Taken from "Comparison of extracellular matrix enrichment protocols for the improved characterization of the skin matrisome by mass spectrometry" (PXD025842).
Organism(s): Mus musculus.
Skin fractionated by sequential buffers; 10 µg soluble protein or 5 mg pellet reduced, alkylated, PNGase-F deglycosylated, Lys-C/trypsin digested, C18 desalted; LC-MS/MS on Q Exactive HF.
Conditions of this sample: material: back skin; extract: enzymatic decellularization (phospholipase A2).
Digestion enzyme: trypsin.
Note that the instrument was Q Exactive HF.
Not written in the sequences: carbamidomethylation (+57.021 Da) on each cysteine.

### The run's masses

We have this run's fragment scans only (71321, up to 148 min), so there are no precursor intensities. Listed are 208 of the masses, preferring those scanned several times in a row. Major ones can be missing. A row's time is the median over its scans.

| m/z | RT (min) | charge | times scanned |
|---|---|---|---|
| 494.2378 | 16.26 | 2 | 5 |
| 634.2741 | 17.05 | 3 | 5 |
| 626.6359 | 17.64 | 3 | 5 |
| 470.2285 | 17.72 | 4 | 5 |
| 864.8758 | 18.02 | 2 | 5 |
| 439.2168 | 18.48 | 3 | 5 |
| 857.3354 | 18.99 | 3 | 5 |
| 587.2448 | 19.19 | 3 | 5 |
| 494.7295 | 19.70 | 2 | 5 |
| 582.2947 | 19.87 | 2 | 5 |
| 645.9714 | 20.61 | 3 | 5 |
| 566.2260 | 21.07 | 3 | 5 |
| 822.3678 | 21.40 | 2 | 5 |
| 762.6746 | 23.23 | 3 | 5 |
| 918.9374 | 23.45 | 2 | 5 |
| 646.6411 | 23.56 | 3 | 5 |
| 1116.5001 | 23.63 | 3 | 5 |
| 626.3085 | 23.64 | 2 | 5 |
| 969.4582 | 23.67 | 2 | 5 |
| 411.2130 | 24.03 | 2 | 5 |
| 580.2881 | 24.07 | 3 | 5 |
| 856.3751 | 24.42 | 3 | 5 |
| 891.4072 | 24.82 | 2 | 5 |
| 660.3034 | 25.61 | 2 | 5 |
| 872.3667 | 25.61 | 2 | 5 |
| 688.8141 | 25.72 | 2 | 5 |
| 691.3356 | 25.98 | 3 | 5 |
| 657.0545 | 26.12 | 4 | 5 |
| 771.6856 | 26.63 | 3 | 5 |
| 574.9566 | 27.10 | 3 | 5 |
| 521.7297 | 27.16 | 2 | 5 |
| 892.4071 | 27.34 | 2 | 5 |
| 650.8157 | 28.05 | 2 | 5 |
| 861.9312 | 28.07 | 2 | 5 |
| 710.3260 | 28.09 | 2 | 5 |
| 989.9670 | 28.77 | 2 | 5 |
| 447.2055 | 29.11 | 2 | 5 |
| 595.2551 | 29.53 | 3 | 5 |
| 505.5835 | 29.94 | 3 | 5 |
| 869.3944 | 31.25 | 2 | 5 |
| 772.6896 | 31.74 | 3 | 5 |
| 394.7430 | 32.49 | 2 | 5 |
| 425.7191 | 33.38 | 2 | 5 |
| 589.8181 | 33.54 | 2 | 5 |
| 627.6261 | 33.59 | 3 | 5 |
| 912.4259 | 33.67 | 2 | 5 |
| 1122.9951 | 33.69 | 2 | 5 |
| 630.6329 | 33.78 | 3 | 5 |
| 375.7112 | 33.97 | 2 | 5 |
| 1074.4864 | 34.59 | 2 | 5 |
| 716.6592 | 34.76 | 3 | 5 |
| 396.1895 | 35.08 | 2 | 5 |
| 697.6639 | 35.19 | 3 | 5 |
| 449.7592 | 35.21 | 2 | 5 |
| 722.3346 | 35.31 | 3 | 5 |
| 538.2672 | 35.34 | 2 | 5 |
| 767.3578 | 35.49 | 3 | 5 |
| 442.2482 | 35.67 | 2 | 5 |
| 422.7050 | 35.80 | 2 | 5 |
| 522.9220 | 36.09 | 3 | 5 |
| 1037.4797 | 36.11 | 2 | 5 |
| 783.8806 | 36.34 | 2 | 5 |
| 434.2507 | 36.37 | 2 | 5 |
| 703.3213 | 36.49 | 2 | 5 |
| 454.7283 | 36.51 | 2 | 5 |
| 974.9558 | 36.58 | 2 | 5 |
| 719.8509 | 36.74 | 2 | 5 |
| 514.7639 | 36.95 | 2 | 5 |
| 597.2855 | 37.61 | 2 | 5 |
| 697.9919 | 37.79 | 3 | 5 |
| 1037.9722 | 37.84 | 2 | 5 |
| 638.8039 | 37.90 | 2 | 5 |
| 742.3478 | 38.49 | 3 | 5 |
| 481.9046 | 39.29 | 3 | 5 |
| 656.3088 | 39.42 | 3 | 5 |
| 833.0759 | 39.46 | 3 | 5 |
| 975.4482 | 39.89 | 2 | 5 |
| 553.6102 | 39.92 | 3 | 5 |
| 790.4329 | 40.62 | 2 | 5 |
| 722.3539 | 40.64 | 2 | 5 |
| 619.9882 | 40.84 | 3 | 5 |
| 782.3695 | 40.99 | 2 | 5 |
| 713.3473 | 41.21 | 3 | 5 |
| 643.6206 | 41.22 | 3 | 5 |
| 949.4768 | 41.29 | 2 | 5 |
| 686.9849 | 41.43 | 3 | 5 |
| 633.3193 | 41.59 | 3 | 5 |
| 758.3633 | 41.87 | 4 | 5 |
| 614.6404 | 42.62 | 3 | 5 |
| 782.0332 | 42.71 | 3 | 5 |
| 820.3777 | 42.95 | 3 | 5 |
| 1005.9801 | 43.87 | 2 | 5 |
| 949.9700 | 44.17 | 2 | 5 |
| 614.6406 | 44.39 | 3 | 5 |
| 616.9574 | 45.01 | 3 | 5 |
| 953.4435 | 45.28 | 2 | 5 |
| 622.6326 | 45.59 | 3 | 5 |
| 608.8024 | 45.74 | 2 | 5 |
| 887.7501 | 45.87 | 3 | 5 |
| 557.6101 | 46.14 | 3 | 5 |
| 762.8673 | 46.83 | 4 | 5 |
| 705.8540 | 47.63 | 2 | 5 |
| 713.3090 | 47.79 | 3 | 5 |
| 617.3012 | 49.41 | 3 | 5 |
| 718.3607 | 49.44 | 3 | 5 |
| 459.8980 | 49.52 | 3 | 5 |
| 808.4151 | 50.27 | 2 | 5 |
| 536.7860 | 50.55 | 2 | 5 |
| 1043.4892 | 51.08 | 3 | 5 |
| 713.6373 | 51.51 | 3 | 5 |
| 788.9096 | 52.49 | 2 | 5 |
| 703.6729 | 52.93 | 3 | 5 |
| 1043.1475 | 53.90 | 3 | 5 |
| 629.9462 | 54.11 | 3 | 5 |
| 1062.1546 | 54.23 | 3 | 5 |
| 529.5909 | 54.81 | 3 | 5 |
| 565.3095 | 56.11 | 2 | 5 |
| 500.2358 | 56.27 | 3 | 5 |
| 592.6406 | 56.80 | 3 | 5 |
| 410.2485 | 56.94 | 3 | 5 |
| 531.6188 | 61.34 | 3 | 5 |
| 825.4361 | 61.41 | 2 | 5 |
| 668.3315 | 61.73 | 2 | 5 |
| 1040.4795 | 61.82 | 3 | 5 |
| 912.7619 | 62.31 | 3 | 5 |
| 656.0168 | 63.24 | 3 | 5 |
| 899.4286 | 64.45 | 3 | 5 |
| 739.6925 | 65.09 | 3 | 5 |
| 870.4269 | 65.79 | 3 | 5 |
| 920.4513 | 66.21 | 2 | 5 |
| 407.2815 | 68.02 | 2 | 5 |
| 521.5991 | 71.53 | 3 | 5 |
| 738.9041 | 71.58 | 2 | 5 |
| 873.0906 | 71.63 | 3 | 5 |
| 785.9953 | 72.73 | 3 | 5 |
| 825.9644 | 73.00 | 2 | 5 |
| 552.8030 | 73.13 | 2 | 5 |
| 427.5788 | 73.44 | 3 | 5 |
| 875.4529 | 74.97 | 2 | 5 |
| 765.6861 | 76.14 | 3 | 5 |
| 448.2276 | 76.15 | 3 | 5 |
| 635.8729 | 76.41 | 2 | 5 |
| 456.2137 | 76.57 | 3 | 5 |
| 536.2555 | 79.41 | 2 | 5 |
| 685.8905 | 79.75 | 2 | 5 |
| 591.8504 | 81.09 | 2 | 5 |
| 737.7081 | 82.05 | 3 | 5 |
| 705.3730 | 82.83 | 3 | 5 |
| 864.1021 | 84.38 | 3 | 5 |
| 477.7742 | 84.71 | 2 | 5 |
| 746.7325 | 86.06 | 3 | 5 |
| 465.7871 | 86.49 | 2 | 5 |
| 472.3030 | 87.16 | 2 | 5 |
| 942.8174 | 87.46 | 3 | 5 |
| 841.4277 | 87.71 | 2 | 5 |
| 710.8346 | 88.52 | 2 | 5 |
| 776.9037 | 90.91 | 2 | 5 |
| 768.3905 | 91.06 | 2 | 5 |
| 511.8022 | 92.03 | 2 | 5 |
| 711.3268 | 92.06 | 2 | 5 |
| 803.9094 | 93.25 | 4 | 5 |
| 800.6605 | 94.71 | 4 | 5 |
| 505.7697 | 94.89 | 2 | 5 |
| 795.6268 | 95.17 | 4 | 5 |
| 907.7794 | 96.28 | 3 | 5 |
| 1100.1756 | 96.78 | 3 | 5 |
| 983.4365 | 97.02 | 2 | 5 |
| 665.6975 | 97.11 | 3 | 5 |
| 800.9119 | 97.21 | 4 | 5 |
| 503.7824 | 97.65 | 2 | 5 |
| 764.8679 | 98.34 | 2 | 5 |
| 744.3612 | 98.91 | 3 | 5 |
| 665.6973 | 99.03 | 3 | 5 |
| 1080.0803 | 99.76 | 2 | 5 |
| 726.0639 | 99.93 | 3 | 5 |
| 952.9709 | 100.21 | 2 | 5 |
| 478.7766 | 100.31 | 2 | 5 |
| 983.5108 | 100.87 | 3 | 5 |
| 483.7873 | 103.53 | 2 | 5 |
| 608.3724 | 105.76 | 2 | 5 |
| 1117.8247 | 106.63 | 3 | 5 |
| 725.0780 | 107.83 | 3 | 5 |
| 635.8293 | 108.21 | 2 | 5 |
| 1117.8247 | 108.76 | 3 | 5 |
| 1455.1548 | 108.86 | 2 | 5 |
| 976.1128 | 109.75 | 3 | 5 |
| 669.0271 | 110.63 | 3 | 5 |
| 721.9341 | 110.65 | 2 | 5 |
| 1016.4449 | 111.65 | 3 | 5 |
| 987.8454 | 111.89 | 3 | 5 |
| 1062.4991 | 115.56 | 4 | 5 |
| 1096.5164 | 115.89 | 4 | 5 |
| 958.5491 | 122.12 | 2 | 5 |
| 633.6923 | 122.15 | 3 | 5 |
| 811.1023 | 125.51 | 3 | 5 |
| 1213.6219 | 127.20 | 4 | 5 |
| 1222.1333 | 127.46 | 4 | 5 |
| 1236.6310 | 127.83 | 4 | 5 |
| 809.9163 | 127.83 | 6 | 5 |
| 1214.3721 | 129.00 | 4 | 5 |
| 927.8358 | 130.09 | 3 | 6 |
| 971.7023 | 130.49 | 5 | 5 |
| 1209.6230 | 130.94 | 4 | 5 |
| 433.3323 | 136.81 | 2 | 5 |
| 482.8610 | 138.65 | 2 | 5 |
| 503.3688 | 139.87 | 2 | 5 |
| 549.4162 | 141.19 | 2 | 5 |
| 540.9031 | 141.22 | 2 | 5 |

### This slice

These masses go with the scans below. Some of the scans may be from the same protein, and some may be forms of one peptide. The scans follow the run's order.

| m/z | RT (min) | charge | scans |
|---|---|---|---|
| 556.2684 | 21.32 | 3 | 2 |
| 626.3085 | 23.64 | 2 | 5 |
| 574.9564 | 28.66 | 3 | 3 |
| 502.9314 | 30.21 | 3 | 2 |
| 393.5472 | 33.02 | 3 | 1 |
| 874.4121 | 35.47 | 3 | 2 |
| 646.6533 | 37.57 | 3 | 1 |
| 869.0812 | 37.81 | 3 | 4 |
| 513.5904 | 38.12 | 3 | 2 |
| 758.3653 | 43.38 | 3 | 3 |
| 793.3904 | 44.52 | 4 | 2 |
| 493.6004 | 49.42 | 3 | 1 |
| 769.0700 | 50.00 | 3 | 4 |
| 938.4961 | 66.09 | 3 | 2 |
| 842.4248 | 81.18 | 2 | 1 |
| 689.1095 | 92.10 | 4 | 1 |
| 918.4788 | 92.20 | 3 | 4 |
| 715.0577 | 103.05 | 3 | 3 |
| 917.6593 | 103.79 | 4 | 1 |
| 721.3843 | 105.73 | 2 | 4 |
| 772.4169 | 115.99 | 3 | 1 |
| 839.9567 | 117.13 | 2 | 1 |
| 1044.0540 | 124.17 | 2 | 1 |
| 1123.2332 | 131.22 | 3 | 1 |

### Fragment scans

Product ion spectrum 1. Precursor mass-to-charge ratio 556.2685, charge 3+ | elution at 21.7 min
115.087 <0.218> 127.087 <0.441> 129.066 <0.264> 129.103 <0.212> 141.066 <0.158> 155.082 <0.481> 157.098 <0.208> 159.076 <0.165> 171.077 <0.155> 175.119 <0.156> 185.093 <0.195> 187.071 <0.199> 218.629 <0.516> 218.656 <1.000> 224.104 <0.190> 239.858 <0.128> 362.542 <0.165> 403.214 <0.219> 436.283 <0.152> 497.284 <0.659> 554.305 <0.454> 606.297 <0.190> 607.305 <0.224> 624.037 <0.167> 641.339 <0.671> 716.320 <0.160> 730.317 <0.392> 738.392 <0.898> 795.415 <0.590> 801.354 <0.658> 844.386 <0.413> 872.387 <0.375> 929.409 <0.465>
Assignments: 127.09 int GP-CO, 129.07 int AG, 155.08 int GP, 157.10 int PS-CO, 159.08 int GE-CO, 175.12 y1, 185.09 int PS, 187.07 int GE, 497.28 y5, 554.31 y6, 641.34 y7, 730.32 b8, 738.39 y8, 795.42 y9, 801.35 b9, 872.39 b10, 929.41 b11
Interpretation: SGDRGEAGAAGPSGPAGPR
Match confidence: fairly confident
Source protein: Collagen alpha-2(I) chain (Col1a2, Q01149)

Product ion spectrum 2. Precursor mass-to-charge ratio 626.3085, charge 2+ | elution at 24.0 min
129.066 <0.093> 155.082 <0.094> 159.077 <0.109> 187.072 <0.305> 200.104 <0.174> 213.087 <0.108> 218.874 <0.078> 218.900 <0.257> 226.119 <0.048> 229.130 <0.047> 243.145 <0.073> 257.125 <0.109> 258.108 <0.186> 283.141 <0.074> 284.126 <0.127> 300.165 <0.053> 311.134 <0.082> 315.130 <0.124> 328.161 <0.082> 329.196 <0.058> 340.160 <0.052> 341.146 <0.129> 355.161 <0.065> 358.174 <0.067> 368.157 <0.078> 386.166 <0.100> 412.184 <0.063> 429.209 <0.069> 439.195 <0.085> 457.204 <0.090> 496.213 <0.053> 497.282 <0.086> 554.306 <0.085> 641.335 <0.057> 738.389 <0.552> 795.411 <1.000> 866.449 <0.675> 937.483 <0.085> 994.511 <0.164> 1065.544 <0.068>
Relative to scan 1, the neutral mass is about 415.18 Da lighter. Shared peaks include scan 1's y5, y6, y7, y8 and y9. Moved by the same mass: scan 1's b8 to 315.13 (b4 here), b9 to 386.17 (b5 here), b10 to 457.20 (b6 here).
Assignments: 129.07 int AG, 155.08 int GP, 159.08 a2, 187.07 b2, 200.10 int AGA, 226.12 int AGP, 257.13 int GAAG, 258.11 b3, 283.14 int GPAG, 315.13 b4, 329.20 y3, 358.17 a5, 368.16 b5-H2O, 386.17 b5, 429.21 a6, 439.20 b6-H2O, 457.20 b6, 496.21 b7-H2O, 497.28 y5, 554.31 y6, 641.34 y7, 738.39 y8, 795.41 y9, 866.45 y10, 937.48 y11, 994.51 y12, 1065.54 y13
Interpretation: GEAGAAGPSGPAGPR
Match confidence: confident
Source protein: Collagen alpha-2(I) chain (Col1a2, Q01149)

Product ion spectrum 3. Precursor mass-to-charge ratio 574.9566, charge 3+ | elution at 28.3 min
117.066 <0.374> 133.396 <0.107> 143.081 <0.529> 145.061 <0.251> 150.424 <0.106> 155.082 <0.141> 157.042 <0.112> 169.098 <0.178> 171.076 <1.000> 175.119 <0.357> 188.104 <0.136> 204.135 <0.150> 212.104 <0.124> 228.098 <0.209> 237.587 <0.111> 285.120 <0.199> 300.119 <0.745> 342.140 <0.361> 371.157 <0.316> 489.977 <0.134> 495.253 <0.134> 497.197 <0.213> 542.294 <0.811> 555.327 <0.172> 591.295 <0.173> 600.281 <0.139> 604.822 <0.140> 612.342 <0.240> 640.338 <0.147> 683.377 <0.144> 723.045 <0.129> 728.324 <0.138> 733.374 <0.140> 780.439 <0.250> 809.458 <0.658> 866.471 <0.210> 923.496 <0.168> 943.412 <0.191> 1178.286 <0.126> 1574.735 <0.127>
Assignments: 175.12 y1, 555.33 y5, 600.28 b6, 612.34 y6, 683.38 y7, 728.32 b8, 780.44 y8, 943.41 b11
Interpretation: RGSP[+15.9949]GEAGSAGPAGPP[+15.9949]GLR
Match confidence: doubtful
Source protein: Collagen alpha-2(I) chain (Col1a2, Q01149), if the peptide is right

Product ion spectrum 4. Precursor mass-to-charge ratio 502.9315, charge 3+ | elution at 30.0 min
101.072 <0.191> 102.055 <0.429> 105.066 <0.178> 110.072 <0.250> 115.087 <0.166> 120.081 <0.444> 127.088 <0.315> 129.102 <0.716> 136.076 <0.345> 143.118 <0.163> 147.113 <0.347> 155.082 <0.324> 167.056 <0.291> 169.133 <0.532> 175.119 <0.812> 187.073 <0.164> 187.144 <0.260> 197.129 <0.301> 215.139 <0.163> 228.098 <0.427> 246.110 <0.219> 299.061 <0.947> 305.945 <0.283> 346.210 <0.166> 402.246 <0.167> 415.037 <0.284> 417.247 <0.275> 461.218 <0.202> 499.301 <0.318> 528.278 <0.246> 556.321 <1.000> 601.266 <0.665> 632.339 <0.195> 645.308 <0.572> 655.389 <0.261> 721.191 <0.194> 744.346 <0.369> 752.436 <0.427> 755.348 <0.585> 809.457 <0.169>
Assignments: 101.07 immonium Q, 175.12 y1, 402.25 y4, 499.30 y5, 556.32 y6, 601.27 b6, 655.39 y7, 752.44 y8, 755.35 b8, 809.46 y9
Interpretation: DGRSGQPGPVGPAGVR
Match confidence: confident
Source protein: Collagen alpha-2(I) chain (Col1a2, Q01149)

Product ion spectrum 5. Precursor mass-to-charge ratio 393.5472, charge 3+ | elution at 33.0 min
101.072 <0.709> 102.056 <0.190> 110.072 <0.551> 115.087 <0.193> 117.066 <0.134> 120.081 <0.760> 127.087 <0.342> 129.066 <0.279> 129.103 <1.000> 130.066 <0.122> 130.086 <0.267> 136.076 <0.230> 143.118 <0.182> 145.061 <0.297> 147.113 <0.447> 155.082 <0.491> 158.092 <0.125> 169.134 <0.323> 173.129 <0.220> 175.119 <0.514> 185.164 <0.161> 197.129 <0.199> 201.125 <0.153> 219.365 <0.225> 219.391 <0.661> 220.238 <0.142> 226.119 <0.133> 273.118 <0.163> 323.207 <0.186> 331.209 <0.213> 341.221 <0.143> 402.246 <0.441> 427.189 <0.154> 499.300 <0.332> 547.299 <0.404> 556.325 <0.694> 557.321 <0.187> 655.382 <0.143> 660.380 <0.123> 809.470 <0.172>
Compared with scan 4, the neutral mass is about 328.15 Da lighter. Recurring here: scan 4's y1, y4, y5, y6, y7 and y9. Moved by the same mass: scan 4's b6 to 273.12 (b3 here), b8 to 427.19 (b5 here).
Assignments: 101.07 immonium Q, 117.07 a2, 145.06 b2, 158.09 y1-NH3, 175.12 y1, 226.12 int GPA, 273.12 b3, 331.21 y3, 402.25 y4, 427.19 b5, 499.30 y5, 556.33 y6, 655.38 y7, 809.47 y9
Interpretation: SGQPGPVGPAGVR
Match confidence: confident
Source protein: Collagen alpha-2(I) chain (Col1a2, Q01149)

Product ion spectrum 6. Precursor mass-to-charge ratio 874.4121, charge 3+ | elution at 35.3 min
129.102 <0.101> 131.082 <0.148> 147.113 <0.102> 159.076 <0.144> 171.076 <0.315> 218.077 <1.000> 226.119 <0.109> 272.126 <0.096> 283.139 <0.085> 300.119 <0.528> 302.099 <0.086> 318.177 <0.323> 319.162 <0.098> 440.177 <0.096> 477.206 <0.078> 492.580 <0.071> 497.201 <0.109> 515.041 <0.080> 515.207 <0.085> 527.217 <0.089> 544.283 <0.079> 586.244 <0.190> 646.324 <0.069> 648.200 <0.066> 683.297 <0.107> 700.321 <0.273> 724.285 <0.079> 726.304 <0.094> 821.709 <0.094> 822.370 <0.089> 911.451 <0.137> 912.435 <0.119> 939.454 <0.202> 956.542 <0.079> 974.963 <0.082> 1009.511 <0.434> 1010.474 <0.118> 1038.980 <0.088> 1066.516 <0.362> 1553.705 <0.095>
Assignments: 129.10 y1-H2O, 131.08 y2²⁺, 147.11 y1, 159.08 b2, 226.12 int AGP, 272.13 b3, 300.12 int P[+15.9949]GE, 318.18 y3, 440.18 b5-H2O, 515.21 int P[+15.9949]GESGA, 527.22 b6-H2O, 683.30 y7-NH3, 700.32 y7, 726.30 b9-H2O, 939.45 y21²⁺, 974.96 y22²⁺
Interpretation: GTP[+15.9949]GESGAAGPSGPIGSRGPSGAP[+15.9949]GPDGNK
Match confidence: doubtful
Source protein: Collagen alpha-2(I) chain (Col1a2, Q01149), if the peptide is right

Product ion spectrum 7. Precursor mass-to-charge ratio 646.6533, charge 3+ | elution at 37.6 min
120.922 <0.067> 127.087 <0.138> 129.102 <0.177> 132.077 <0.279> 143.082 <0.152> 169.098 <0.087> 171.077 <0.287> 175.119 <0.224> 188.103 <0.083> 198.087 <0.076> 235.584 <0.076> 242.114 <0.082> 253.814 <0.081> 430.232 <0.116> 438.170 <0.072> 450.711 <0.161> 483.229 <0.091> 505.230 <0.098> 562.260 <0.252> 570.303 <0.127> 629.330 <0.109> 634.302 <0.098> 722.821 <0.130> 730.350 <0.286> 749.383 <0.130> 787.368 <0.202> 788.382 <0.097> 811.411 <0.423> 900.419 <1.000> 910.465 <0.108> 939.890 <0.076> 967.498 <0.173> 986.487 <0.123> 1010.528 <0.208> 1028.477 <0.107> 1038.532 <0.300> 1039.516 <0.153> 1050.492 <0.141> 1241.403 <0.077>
Assignments: 143.08 int P[+15.9949]G-CO, 169.10 int PA, 171.08 int P[+15.9949]G, 175.12 y1, 242.11 int P[+15.9949]GA, 450.71 y10²⁺, 505.23 y5, 562.26 y6, 570.30 b6, 730.35 y8, 787.37 y9, 811.41 b9, 900.42 y10, 910.47 b10, 967.50 b11, 1028.48 y12, 1038.53 b12
Interpretation: DGARGIP[+15.9949]GAVGAP[+15.9949]GPAGASGDR
Match confidence: tentative
Source protein: Collagen alpha-2(I) chain (Col1a2, Q01149), if the peptide is right

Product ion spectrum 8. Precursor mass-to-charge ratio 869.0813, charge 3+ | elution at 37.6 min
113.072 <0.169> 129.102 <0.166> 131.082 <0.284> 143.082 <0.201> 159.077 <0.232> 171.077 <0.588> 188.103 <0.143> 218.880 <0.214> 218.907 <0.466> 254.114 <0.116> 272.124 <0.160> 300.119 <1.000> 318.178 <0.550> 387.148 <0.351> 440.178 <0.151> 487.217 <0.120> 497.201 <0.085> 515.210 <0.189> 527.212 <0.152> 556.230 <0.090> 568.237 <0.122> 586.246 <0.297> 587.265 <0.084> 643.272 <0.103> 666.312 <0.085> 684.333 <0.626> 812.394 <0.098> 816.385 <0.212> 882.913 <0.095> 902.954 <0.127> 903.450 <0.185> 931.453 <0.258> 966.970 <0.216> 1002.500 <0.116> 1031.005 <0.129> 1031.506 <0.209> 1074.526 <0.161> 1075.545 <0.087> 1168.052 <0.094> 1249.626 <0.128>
Assignments: 129.10 y1-H2O, 131.08 y2²⁺, 159.08 b2, 254.11 b3-H2O, 272.12 b3, 300.12 int P[+15.9949]GE, 318.18 y3, 440.18 b5-H2O, 515.21 int P[+15.9949]GESGA, 527.21 b6-H2O, 684.33 y7, 812.39 y9, 902.95 y20²⁺, 903.45 y20²⁺ 13C, 1002.50 y23²⁺, 1031.01 y24²⁺, 1031.51 y24²⁺ 13C, 1074.53 y25²⁺
Interpretation: GTP[+15.9949]GESGAAGPSGPIGSRGPSGAPGPDGNK
Match confidence: tentative
Source protein: Collagen alpha-2(I) chain (Col1a2, Q01149), if the peptide is right

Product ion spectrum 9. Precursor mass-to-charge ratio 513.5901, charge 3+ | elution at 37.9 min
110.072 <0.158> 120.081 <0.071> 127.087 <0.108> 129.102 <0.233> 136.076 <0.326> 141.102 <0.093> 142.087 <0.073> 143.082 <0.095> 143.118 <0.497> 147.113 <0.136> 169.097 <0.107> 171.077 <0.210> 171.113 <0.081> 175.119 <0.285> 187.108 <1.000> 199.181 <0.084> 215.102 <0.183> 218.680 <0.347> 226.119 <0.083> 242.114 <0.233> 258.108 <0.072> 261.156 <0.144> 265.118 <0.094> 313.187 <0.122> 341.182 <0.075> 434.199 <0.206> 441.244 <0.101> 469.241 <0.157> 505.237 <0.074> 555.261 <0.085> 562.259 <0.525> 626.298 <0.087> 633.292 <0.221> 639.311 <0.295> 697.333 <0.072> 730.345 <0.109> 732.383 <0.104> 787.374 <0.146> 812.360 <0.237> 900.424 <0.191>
Assignments: 143.12 a2, 171.11 b2, 175.12 y1, 226.12 int GPA, 242.11 int P[+15.9949]GA, 313.19 a4, 341.18 b4, 434.20 y4, 469.24 int P[+15.9949]GAVGA, 505.24 y5, 555.26 y13-H2O²⁺, 562.26 y6, 633.29 y7, 730.35 y8, 787.37 y9, 900.42 y10
Interpretation: GIP[+15.9949]GAVGAP[+15.9949]GPAGASGDR
Match confidence: leaning
Source protein: Collagen alpha-2(I) chain (Col1a2, Q01149), if the peptide is right

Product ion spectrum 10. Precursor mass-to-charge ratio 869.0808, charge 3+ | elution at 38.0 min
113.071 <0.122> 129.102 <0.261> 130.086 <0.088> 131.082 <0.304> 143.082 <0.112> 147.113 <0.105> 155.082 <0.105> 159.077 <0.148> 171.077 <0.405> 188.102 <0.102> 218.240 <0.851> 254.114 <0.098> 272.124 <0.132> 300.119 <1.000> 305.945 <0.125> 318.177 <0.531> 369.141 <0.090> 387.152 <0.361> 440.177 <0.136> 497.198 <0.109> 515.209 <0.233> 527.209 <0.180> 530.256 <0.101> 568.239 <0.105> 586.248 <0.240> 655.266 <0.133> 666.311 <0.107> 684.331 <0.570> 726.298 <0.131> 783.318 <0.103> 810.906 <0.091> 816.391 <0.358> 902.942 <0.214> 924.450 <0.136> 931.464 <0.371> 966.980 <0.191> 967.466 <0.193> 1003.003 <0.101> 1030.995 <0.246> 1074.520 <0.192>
Assignments: 129.10 y1-H2O, 130.09 y1-NH3, 131.08 y2²⁺, 143.08 int AA, 147.11 y1, 155.08 int GP, 159.08 b2, 171.08 int P[+15.9949]G, 254.11 b3-H2O, 272.12 b3, 300.12 int P[+15.9949]GE, 318.18 y3, 387.15 int P[+15.9949]GES, 440.18 b5-H2O, 515.21 int P[+15.9949]GESGA, 527.21 b6-H2O, 530.26 y5, 655.27 b8-H2O, 684.33 y7, 726.30 b9-H2O, 810.91 y18²⁺, 816.39 y28³⁺, 902.94 y20²⁺, 931.46 y21²⁺, 966.98 y22²⁺, 1074.52 y25²⁺
Interpretation: GTP[+15.9949]GESGAAGPSGPIGSRGPSGAPGPDGNK
Match confidence: tentative
Source protein: Collagen alpha-2(I) chain (Col1a2, Q01149), if the peptide is right

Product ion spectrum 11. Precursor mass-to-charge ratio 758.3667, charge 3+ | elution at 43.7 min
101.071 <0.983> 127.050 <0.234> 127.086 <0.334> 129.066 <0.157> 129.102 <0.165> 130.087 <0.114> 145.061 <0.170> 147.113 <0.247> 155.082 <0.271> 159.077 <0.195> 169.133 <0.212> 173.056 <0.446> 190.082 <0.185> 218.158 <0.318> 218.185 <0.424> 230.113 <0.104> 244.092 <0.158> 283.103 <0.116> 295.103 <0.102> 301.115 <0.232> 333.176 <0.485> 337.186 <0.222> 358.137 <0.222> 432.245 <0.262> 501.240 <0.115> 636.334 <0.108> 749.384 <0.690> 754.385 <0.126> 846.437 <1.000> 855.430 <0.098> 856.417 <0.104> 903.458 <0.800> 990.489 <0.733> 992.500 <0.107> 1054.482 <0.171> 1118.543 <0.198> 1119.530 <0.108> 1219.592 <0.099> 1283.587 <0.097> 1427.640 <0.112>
Assignments: 101.07 immonium Q, 127.09 int GP-CO, 129.07 int GA, 129.10 y1-H2O, 130.09 y1-NH3, 145.06 a2, 147.11 y1, 155.08 int GP, 159.08 int TG, 173.06 b2, 230.11 int TGA, 244.09 int DQ, 283.10 b3-H2O, 301.12 b3, 333.18 y3, 358.14 b4, 432.25 y4, 636.33 y6, 749.38 y7, 846.44 y8, 903.46 y9, 990.49 y10, 1054.48 b11, 1118.54 y12, 1219.59 y13, 1283.59 b14, 1427.64 b16
Interpretation: GDQGPVGRTGETGASGPP[+15.9949]GFVGEK
Match confidence: leaning
Source protein: Collagen alpha-2(I) chain (Col1a2, Q01149), if the peptide is right

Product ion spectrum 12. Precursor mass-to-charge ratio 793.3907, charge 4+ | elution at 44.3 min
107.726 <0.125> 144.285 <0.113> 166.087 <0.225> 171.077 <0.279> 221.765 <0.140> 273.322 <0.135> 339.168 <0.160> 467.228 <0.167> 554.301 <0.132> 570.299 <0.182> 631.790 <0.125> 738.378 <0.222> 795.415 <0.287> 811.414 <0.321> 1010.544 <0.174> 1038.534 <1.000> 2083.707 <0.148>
Assignments: 171.08 int P[+15.9949]G, 339.17 int AP[+15.9949]GP, 467.23 int P[+15.9949]GPAGA, 554.30 y6, 570.30 b6, 738.38 y8, 795.42 y9, 811.41 b9, 1010.54 a12, 1038.53 b12
Interpretation: DGARGIP[+15.9949]GAVGAP[+15.9949]GPAGASGDRGEAGAAGPSGPAGPR
Match confidence: doubtful
Source protein: Collagen alpha-2(I) chain (Col1a2, Q01149), if the peptide is right

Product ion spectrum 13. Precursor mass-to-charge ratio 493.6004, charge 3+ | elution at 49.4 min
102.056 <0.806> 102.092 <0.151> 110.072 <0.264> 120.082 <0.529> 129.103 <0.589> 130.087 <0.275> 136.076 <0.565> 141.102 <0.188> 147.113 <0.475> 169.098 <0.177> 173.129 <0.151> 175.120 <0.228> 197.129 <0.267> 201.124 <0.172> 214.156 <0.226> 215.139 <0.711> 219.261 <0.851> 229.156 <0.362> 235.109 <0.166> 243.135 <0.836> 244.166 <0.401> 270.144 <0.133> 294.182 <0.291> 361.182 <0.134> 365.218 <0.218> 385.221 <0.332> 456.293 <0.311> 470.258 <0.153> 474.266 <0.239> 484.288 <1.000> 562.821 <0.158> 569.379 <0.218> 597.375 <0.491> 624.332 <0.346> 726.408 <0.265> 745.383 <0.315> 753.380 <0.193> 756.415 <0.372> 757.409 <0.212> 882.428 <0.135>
Assignments: 102.06 immonium E, 120.08 immonium F, 129.10 y1-H2O, 130.09 y1-NH3, 147.11 y1, 294.18 y2, 365.22 y3, 385.22 b3, 456.29 a4, 484.29 b4, 569.38 a5, 597.38 b5, 624.33 y6, 726.41 b6, 753.38 y7, 882.43 y8
Interpretation: REVVLEEGTTAFK
Match confidence: confident
Source protein: Platelet glycoprotein 4 (Cd36, Q08857)

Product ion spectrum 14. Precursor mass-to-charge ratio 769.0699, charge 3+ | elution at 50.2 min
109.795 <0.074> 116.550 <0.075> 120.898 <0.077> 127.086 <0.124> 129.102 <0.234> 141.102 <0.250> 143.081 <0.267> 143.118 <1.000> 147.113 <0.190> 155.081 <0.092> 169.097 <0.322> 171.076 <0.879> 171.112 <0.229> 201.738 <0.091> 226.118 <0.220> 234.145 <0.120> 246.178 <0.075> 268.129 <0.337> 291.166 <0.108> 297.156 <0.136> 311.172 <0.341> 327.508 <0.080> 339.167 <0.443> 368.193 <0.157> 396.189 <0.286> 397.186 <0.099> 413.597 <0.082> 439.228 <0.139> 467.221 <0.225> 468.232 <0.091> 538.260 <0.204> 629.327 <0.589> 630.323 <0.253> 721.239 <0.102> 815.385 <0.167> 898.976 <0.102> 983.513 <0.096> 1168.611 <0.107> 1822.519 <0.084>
Assignments: 129.10 y1-H2O, 143.12 a2, 147.11 y1, 171.11 b2, 226.12 int GPA, 234.15 y2, 268.13 int P[+15.9949]GP, 291.17 y3, 297.16 int PAGA, 339.17 int P[+15.9949]GPA, 368.19 int PAGAA, 396.19 int P[+15.9949]GPAG, 467.22 int P[+15.9949]GPAGA, 629.33 y7, 815.39 y9, 898.98 y21²⁺
Interpretation: GIP[+15.9949]GPAGAAGATGARGLVGEP[+15.9949]GPAGSK
Match confidence: doubtful
Source protein: Collagen alpha-2(I) chain (Col1a2, Q01149), if the peptide is right

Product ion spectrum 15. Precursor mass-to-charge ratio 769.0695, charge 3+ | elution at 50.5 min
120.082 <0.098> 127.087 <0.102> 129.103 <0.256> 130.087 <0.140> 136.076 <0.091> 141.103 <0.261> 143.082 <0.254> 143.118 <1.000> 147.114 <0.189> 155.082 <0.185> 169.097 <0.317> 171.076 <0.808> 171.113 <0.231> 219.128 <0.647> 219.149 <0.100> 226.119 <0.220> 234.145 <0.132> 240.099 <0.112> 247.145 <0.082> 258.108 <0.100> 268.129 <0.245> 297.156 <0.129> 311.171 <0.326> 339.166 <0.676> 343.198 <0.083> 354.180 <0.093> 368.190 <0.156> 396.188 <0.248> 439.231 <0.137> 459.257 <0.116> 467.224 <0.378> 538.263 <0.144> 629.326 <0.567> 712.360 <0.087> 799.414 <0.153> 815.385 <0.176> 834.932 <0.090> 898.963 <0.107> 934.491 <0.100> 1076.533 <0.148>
Assignments: 129.10 y1-H2O, 130.09 y1-NH3, 143.12 a2, 147.11 y1, 171.11 b2, 226.12 int GPA, 234.15 y2, 268.13 int P[+15.9949]GP, 297.16 int PAGA, 339.17 int P[+15.9949]GPA, 368.19 int PAGAA, 396.19 int P[+15.9949]GPAG, 459.26 y5, 467.22 int P[+15.9949]GPAGA, 629.33 y7, 799.41 y18²⁺, 815.39 y9, 834.93 y19²⁺, 898.96 y21²⁺, 934.49 y22²⁺
Interpretation: GIP[+15.9949]GPAGAAGATGARGLVGEP[+15.9949]GPAGSK
Match confidence: doubtful
Source protein: Collagen alpha-2(I) chain (Col1a2, Q01149), if the peptide is right

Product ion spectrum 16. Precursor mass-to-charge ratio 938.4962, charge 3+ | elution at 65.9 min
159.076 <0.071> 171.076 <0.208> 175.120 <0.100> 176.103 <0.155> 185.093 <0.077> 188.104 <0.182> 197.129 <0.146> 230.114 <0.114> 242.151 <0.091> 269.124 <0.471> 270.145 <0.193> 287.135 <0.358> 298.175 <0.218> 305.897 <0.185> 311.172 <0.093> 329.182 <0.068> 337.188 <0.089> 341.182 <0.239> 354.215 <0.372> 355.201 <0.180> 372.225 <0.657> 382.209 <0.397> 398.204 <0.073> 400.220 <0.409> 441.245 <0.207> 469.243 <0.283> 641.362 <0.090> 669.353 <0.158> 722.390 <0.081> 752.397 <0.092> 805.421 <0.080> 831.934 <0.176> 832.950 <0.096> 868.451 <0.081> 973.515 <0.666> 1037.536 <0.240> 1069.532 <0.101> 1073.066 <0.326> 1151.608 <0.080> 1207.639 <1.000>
Assignments: 159.08 int TG, 171.08 int P[+15.9949]G, 175.12 y1, 185.09 int AP[+15.9949], 230.11 b3, 269.12 b4-H2O, 270.15 int P[+15.9949]GV, 287.14 b4, 341.18 int GLP[+15.9949]G, 355.20 int AP[+15.9949]GL, 372.23 a5, 382.21 b5-H2O, 398.20 int P[+15.9949]GVAG, 400.22 b5, 469.24 int P[+15.9949]GVAGA, 641.36 a8, 669.35 b8, 722.39 b9-H2O, 831.93 y19²⁺, 868.45 b11, 973.52 y22²⁺, 1037.54 y24²⁺, 1069.53 y13, 1073.07 y25²⁺, 1151.61 b14, 1207.64 y28²⁺
Interpretation: GATGLP[+15.9949]GVAGAP[+15.9949]GLP[+15.9949]GPRGIP[+15.9949]GPAGAAGATGAR
Match confidence: doubtful
Source protein: Collagen alpha-2(I) chain (Col1a2, Q01149), if the peptide is right

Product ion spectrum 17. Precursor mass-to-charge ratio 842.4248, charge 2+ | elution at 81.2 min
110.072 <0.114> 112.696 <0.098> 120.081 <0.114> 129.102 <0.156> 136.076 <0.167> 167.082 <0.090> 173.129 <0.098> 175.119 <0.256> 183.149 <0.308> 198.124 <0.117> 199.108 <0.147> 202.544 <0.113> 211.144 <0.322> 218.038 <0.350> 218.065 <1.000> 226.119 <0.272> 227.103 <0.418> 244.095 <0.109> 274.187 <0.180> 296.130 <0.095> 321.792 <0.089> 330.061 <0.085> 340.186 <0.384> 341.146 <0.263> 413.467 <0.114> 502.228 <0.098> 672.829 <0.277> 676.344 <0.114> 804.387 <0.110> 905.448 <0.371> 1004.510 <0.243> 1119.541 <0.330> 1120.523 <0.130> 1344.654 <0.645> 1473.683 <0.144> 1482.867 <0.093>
Assignments: 175.12 y1, 183.15 a2, 198.12 int PQ-CO, 199.11 int PE-CO, 211.14 b2, 226.12 int PQ, 227.10 int PE, 274.19 y2, 340.19 b3, 341.15 int PQD, 502.23 int CLEV, 672.83 y11²⁺, 676.34 y5, 905.45 y7, 1004.51 y8, 1119.54 y9, 1344.65 y11, 1473.68 y12
Interpretation: LPEPQDVTQCLEVR
Match confidence: confident
Source protein: 5,6-dihydroxyindole-2-carboxylic acid oxidase (Tyrp1, P07147)

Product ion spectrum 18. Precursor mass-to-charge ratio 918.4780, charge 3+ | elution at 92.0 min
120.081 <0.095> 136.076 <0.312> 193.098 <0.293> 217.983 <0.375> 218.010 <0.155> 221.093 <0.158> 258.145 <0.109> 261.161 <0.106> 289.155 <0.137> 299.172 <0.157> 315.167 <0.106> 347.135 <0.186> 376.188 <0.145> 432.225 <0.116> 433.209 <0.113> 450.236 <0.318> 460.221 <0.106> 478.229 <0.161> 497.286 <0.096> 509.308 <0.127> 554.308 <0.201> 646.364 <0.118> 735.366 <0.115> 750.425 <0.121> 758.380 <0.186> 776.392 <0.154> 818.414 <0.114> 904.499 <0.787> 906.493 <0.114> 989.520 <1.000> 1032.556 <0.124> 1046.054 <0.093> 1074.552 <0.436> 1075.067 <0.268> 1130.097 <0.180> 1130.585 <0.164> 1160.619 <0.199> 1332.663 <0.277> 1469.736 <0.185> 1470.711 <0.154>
Assignments: 136.08 immonium Y, 193.10 a2, 221.09 b2, 258.15 int SGL, 299.17 int GLQ, 347.14 b4-H2O, 450.24 a5, 460.22 b5-H2O, 478.23 b5, 497.29 y5, 509.31 int PGLAGL, 554.31 y6, 735.37 y16²⁺, 750.43 y8, 758.38 b8-H2O, 776.39 b8, 904.50 y10, 989.52 y22²⁺, 1032.56 y12, 1046.05 y23²⁺, 1074.55 y24²⁺, 1130.10 y25-NH3²⁺, 1160.62 y13, 1332.66 y15, 1469.74 y16
Interpretation: GYSGLQGLPGLAGLHGDQGAPGPVGPAGPR
Match confidence: fairly confident
Source protein: Collagen alpha-2(I) chain (Col1a2, Q01149)

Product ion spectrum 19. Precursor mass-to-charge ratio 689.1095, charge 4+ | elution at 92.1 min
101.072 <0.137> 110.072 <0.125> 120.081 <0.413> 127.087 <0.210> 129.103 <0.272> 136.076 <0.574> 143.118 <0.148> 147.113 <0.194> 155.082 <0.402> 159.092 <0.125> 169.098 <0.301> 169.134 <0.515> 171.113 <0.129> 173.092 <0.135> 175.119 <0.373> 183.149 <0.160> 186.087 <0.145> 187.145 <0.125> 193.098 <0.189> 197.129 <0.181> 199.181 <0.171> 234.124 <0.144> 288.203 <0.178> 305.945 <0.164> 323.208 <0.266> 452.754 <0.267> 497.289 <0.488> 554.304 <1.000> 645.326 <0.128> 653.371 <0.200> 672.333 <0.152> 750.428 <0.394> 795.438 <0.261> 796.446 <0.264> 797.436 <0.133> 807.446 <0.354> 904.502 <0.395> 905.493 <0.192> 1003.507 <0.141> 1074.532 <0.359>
The same neutral mass as scan 18, in a different charge state and at about the same time. Shared peaks include scan 18's y5, y6, y8 and y10.
Assignments: 101.07 immonium Q, 110.07 immonium H, 127.09 int PG-CO, 136.08 immonium Y, 143.12 int GL-CO, 155.08 int PG, 169.10 int AP, 169.13 int PV-CO, 171.11 int GL, 175.12 y1, 186.09 int QG, 193.10 a2, 197.13 int PV, 452.75 y10²⁺, 497.29 y5, 554.30 y6, 653.37 y7, 750.43 y8, 807.45 y9, 904.50 y10
Interpretation: GYSGLQGLPGLAGLHGDQGAPGPVGPAGPR
Match confidence: tentative
Source protein: Collagen alpha-2(I) chain (Col1a2, Q01149), if the peptide is right

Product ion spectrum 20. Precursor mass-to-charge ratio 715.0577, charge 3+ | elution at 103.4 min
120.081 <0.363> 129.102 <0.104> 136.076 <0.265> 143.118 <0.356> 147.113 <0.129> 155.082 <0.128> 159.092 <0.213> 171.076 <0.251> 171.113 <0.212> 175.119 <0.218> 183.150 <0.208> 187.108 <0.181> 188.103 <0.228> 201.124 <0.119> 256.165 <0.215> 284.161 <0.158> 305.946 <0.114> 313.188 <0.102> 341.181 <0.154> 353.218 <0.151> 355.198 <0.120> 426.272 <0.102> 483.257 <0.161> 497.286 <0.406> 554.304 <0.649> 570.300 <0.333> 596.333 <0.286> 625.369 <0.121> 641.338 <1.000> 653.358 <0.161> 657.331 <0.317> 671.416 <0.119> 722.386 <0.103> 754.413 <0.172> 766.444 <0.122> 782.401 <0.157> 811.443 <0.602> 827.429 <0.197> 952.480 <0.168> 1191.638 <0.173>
Assignments: 143.12 a2, 155.08 int GP, 171.08 int P[+15.9949]G, 171.11 b2, 175.12 y1, 201.12 int IS, 256.17 a3, 284.16 b3, 313.19 a4, 341.18 b4, 355.20 int P[+15.9949]GIA, 483.26 int P[+15.9949]GIAGA, 497.29 y5, 554.30 y6, 596.33 y13²⁺, 625.37 a8, 641.34 y7, 653.36 b8, 754.41 y8, 766.44 b9, 811.44 y9, 1191.64 y13
Interpretation: GLP[+15.9949]GIAGALGEP[+15.9949]GPLGISGPPGAR
Match confidence: leaning
Source protein: Collagen alpha-2(I) chain (Col1a2, Q01149), if the peptide is right

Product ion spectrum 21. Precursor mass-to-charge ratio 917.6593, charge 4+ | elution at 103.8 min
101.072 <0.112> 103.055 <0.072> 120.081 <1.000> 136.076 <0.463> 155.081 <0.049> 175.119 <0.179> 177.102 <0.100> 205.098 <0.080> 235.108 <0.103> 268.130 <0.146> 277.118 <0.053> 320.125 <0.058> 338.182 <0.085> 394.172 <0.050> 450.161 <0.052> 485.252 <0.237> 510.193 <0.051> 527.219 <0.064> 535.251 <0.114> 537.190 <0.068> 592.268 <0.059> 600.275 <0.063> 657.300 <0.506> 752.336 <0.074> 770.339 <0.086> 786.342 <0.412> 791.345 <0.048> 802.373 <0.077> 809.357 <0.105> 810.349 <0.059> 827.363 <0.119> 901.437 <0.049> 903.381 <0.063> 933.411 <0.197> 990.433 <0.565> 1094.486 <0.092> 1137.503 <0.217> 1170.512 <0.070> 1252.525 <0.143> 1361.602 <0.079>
Assignments: 101.07 immonium Q, 120.08 immonium F, 136.08 immonium Y, 155.08 int GP, 175.12 y1, 177.10 int FG-CO, 205.10 int FG, 268.13 int GPP[+15.9949], 277.12 int FE, 320.13 int DFG, 338.18 y2, 485.25 y3, 527.22 b6-H2O, 535.25 int PP[+15.9949]GPP[+15.9949]G, 600.28 y4, 657.30 y5, 752.34 b9-H2O, 770.34 b9, 786.34 y6, 809.36 b10-H2O, 827.36 b10, 933.41 y7, 990.43 y8, 1094.49 b13, 1137.50 y9, 1252.53 y10, 1361.60 b16
Interpretation: GSQGSQGPAGPP[+15.9949]GPP[+15.9949]GPP[+15.9949]GPP[+15.9949]GVSGGGYDFGFEGDFYR
Match confidence: doubtful
Source protein: Collagen alpha-2(I) chain (Col1a2, Q01149), if the peptide is right

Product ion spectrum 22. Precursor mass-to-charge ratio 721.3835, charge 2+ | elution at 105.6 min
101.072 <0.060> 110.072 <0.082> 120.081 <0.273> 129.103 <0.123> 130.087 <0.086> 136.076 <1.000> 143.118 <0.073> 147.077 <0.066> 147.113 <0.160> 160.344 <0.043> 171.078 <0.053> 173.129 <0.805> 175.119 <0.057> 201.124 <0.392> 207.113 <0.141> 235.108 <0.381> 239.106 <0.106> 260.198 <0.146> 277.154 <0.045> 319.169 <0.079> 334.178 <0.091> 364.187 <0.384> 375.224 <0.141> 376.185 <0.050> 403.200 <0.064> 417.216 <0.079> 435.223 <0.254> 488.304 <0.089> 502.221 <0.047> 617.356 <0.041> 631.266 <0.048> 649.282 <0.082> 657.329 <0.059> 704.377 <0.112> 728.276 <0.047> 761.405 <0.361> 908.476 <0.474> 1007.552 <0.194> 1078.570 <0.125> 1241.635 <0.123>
Assignments: 120.08 immonium F, 129.10 y1-H2O, 130.09 y1-NH3, 136.08 immonium Y, 147.11 y1, 173.13 a2, 201.12 b2, 207.11 int YA-CO, 235.11 int YA, 260.20 y2, 277.15 int IY, 334.18 int YAV, 364.19 b3, 375.22 y3, 417.22 b4-H2O, 435.22 b4, 488.30 y4, 617.36 y5, 704.38 y6, 761.41 y7, 908.48 y8, 1007.55 y9, 1078.57 y10, 1241.64 y11
Interpretation: SIYAVFGSEIDLK
Match confidence: confident
Source protein: Platelet glycoprotein 4 (Cd36, Q08857)

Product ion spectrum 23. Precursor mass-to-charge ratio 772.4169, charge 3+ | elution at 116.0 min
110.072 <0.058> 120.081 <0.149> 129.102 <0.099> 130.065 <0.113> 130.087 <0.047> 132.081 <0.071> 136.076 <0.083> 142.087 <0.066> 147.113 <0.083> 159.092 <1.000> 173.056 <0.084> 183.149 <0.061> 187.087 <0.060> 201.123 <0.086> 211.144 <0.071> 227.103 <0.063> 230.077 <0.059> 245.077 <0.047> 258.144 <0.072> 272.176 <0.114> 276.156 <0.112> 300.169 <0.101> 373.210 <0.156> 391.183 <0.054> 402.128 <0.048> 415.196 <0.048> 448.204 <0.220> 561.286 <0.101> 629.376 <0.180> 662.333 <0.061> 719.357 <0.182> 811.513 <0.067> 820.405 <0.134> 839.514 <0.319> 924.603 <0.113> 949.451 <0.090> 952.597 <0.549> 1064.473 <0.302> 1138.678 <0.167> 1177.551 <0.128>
Assignments: 129.10 y1-H2O, 130.09 y1-NH3, 136.08 immonium Y, 147.11 y1, 159.09 immonium W, 173.06 int GD, 183.15 int PI-CO, 187.09 y3-H2O²⁺, 211.14 int PI, 245.08 int N[+0.9840]E, 258.14 y2-H2O, 272.18 int LW-CO, 276.16 y2, 300.17 int LW, 373.21 int TGTI, 391.18 y3, 415.20 int WLN[+0.9840], 448.20 y4, 561.29 y5, 629.38 b5, 662.33 y6, 719.36 y7, 820.41 y8, 839.51 b7, 924.60 a8, 949.45 y9, 952.60 b8, 1064.47 y10, 1138.68 b9, 1177.55 y11
Interpretation: RPYIVPILWLN[+0.9840]ETGTIGDEK
Match confidence: confident
Source protein: Platelet glycoprotein 4 (Cd36, Q08857)

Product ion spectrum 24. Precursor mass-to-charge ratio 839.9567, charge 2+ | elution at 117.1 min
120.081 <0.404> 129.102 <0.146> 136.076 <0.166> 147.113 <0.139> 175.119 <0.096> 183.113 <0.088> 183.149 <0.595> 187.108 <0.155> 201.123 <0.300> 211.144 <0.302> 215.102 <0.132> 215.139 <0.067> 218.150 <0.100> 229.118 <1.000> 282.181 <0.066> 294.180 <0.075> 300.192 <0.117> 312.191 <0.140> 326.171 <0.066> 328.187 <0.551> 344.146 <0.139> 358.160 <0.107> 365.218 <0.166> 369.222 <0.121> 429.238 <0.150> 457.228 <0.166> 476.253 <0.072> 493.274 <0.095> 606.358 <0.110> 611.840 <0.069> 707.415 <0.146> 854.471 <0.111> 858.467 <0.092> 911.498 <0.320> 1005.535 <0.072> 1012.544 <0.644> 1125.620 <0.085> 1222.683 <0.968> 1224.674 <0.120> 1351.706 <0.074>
Assignments: 120.08 immonium F, 129.10 y1-H2O, 147.11 y1, 183.15 int PI-CO, 187.11 int DV-CO, 201.12 a2, 211.14 int PI, 215.10 int DV, 215.14 int IT, 218.15 y2, 229.12 b2, 294.18 int PIT-H2O, 300.19 a3, 312.19 int PIT, 326.17 int VEP, 328.19 b3, 344.15 int DVE, 365.22 y3, 457.23 b4, 476.25 y4-NH3, 493.27 y4, 606.36 y5, 611.84 y11²⁺, 707.42 y6, 854.47 y7, 911.50 y8, 1012.54 y9, 1125.62 y10, 1222.68 y11
Interpretation: LDVEPITGFTLQFAK
Match confidence: confident
Source protein: Platelet glycoprotein 4 (Cd36, Q08857)

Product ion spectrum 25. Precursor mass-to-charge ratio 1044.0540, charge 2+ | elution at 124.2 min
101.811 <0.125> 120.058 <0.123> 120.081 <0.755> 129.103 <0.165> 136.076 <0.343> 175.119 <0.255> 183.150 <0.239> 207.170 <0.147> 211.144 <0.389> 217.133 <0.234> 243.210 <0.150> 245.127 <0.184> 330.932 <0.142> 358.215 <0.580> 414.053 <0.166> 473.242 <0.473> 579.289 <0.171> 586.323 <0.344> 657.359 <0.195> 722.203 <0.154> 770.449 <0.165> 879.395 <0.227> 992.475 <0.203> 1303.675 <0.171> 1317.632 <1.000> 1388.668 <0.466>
Assignments: 120.08 immonium F, 175.12 y1, 183.15 a2, 211.14 b2, 217.13 int PF-CO, 245.13 int PF, 358.22 b3, 473.24 int PFLD, 579.29 y4, 586.32 b5, 657.36 int PFLDIA, 770.45 b7, 879.40 y8, 992.48 y9, 1317.63 y12, 1388.67 y13
Interpretation: LPFLDIAPLDIGGADQEFR
Match confidence: fairly confident
Source protein: Collagen alpha-2(I) chain (Col1a2, Q01149)

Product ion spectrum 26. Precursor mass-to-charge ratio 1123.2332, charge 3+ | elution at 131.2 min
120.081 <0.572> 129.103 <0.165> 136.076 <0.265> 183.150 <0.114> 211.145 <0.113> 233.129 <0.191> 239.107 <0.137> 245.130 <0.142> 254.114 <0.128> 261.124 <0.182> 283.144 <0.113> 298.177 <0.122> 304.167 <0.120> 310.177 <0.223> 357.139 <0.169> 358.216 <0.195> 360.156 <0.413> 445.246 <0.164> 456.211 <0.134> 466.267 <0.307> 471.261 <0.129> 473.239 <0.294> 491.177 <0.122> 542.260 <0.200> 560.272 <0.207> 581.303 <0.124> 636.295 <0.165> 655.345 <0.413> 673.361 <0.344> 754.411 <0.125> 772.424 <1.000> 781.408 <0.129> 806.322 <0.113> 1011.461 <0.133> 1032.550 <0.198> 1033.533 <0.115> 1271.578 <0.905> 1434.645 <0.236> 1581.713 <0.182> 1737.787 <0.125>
Assignments: 120.08 immonium F, 129.10 y1-H2O, 136.08 immonium Y, 183.15 int PI-CO, 211.15 int PI, 233.13 int PY-CO, 245.13 int PF, 261.12 int PY, 298.18 int PIS, 304.17 int GVF, 310.18 y2, 358.22 int PFL, 360.16 b3, 445.25 a4, 466.27 y4, 471.26 int PYPI, 473.24 b4, 491.18 int PYN[+0.9840]D, 542.26 b5-H2O, 560.27 b5, 636.30 y11²⁺, 655.35 b6-H2O, 673.36 b6, 754.41 b7-H2O, 772.42 b7, 781.41 y7, 1011.46 y9, 1032.55 b9, 1271.58 y11, 1434.65 y12, 1581.71 y13, 1737.79 y15
Interpretation: DPFLSLVPYPISTTVGVFYPYN[+0.9840]DTVDGVYK
Match confidence: fairly confident
Source protein: Platelet glycoprotein 4 (Cd36, Q08857)

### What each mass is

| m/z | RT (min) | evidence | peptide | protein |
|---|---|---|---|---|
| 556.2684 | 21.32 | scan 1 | SGDRGEAGAAGPSGPAGPR | Col1a2 |
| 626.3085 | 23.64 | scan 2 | GEAGAAGPSGPAGPR | Col1a2 |
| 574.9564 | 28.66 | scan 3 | RGSP[+15.9949]GEAGSAGPAGPP[+15.9949]GLR (only a guess) | Col1a2, if the peptide is right |
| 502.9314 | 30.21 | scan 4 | DGRSGQPGPVGPAGVR | Col1a2 |
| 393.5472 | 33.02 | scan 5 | SGQPGPVGPAGVR | Col1a2 |
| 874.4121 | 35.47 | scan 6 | GTP[+15.9949]GESGAAGPSGPIGSRGPSGAP[+15.9949]GPDGNK (only a guess) | Col1a2, if the peptide is right |
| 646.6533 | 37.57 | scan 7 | DGARGIP[+15.9949]GAVGAP[+15.9949]GPAGASGDR (only a guess) | Col1a2, if the peptide is right |
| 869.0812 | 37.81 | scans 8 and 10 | GTP[+15.9949]GESGAAGPSGPIGSRGPSGAPGPDGNK (only a guess) | Col1a2, if the peptide is right |
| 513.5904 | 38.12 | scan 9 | GIP[+15.9949]GAVGAP[+15.9949]GPAGASGDR (uncertain) | Col1a2, if the peptide is right |
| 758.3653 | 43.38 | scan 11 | GDQGPVGRTGETGASGPP[+15.9949]GFVGEK (uncertain) | Col1a2, if the peptide is right |
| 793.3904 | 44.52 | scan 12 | DGARGIP[+15.9949]GAVGAP[+15.9949]GPAGASGDRGEAGAAGPSGPAGPR (only a guess) | Col1a2, if the peptide is right |
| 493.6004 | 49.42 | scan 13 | REVVLEEGTTAFK | Cd36 |
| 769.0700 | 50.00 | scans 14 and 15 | GIP[+15.9949]GPAGAAGATGARGLVGEP[+15.9949]GPAGSK (only a guess) | Col1a2, if the peptide is right |
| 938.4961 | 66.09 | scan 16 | GATGLP[+15.9949]GVAGAP[+15.9949]GLP[+15.9949]GPRGIP[+15.9949]GPAGAAGATGAR (only a guess) | Col1a2, if the peptide is right |
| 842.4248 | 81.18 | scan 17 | LPEPQDVTQCLEVR | Tyrp1 |
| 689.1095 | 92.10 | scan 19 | GYSGLQGLPGLAGLHGDQGAPGPVGPAGPR (uncertain) | Col1a2, if the peptide is right |
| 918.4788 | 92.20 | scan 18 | GYSGLQGLPGLAGLHGDQGAPGPVGPAGPR | Col1a2 |
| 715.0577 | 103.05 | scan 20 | GLP[+15.9949]GIAGALGEP[+15.9949]GPLGISGPPGAR (uncertain) | Col1a2, if the peptide is right |
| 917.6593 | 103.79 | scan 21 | GSQGSQGPAGPP[+15.9949]GPP[+15.9949]GPP[+15.9949]GPP[+15.9949]GVSGGGYDFGFEGDFYR (only a guess) | Col1a2, if the peptide is right |
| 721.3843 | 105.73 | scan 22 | SIYAVFGSEIDLK | Cd36 |
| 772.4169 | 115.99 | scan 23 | RPYIVPILWLN[+0.9840]ETGTIGDEK | Cd36 |
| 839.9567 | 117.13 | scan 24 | LDVEPITGFTLQFAK | Cd36 |
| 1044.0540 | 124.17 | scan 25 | LPFLDIAPLDIGGADQEFR | Col1a2 |
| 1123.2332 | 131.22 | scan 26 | DPFLSLVPYPISTTVGVFYPYN[+0.9840]DTVDGVYK | Cd36 |

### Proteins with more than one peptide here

- Scans 1, 2, 4, 5, 18 and 25: 6 peptides of Collagen alpha-2(I) chain (Col1a2, Q01149). These scans cover residues 696-714, 1030-1059, 1071-1086 and 1345-1363 of its 1372 residues. Scans 3, 6, 7, 8, 9, 10, 11, 12, 14, 15, 16, 19, 20 and 21 may belong here too.
- Scans 13, 22, 23, 24 and 26: 5 peptides of Platelet glycoprotein 4 (Cd36, Q08857). These scans cover residues 40-52, 184-213, 274-286, 371-385 and 407-426 of its 472 residues.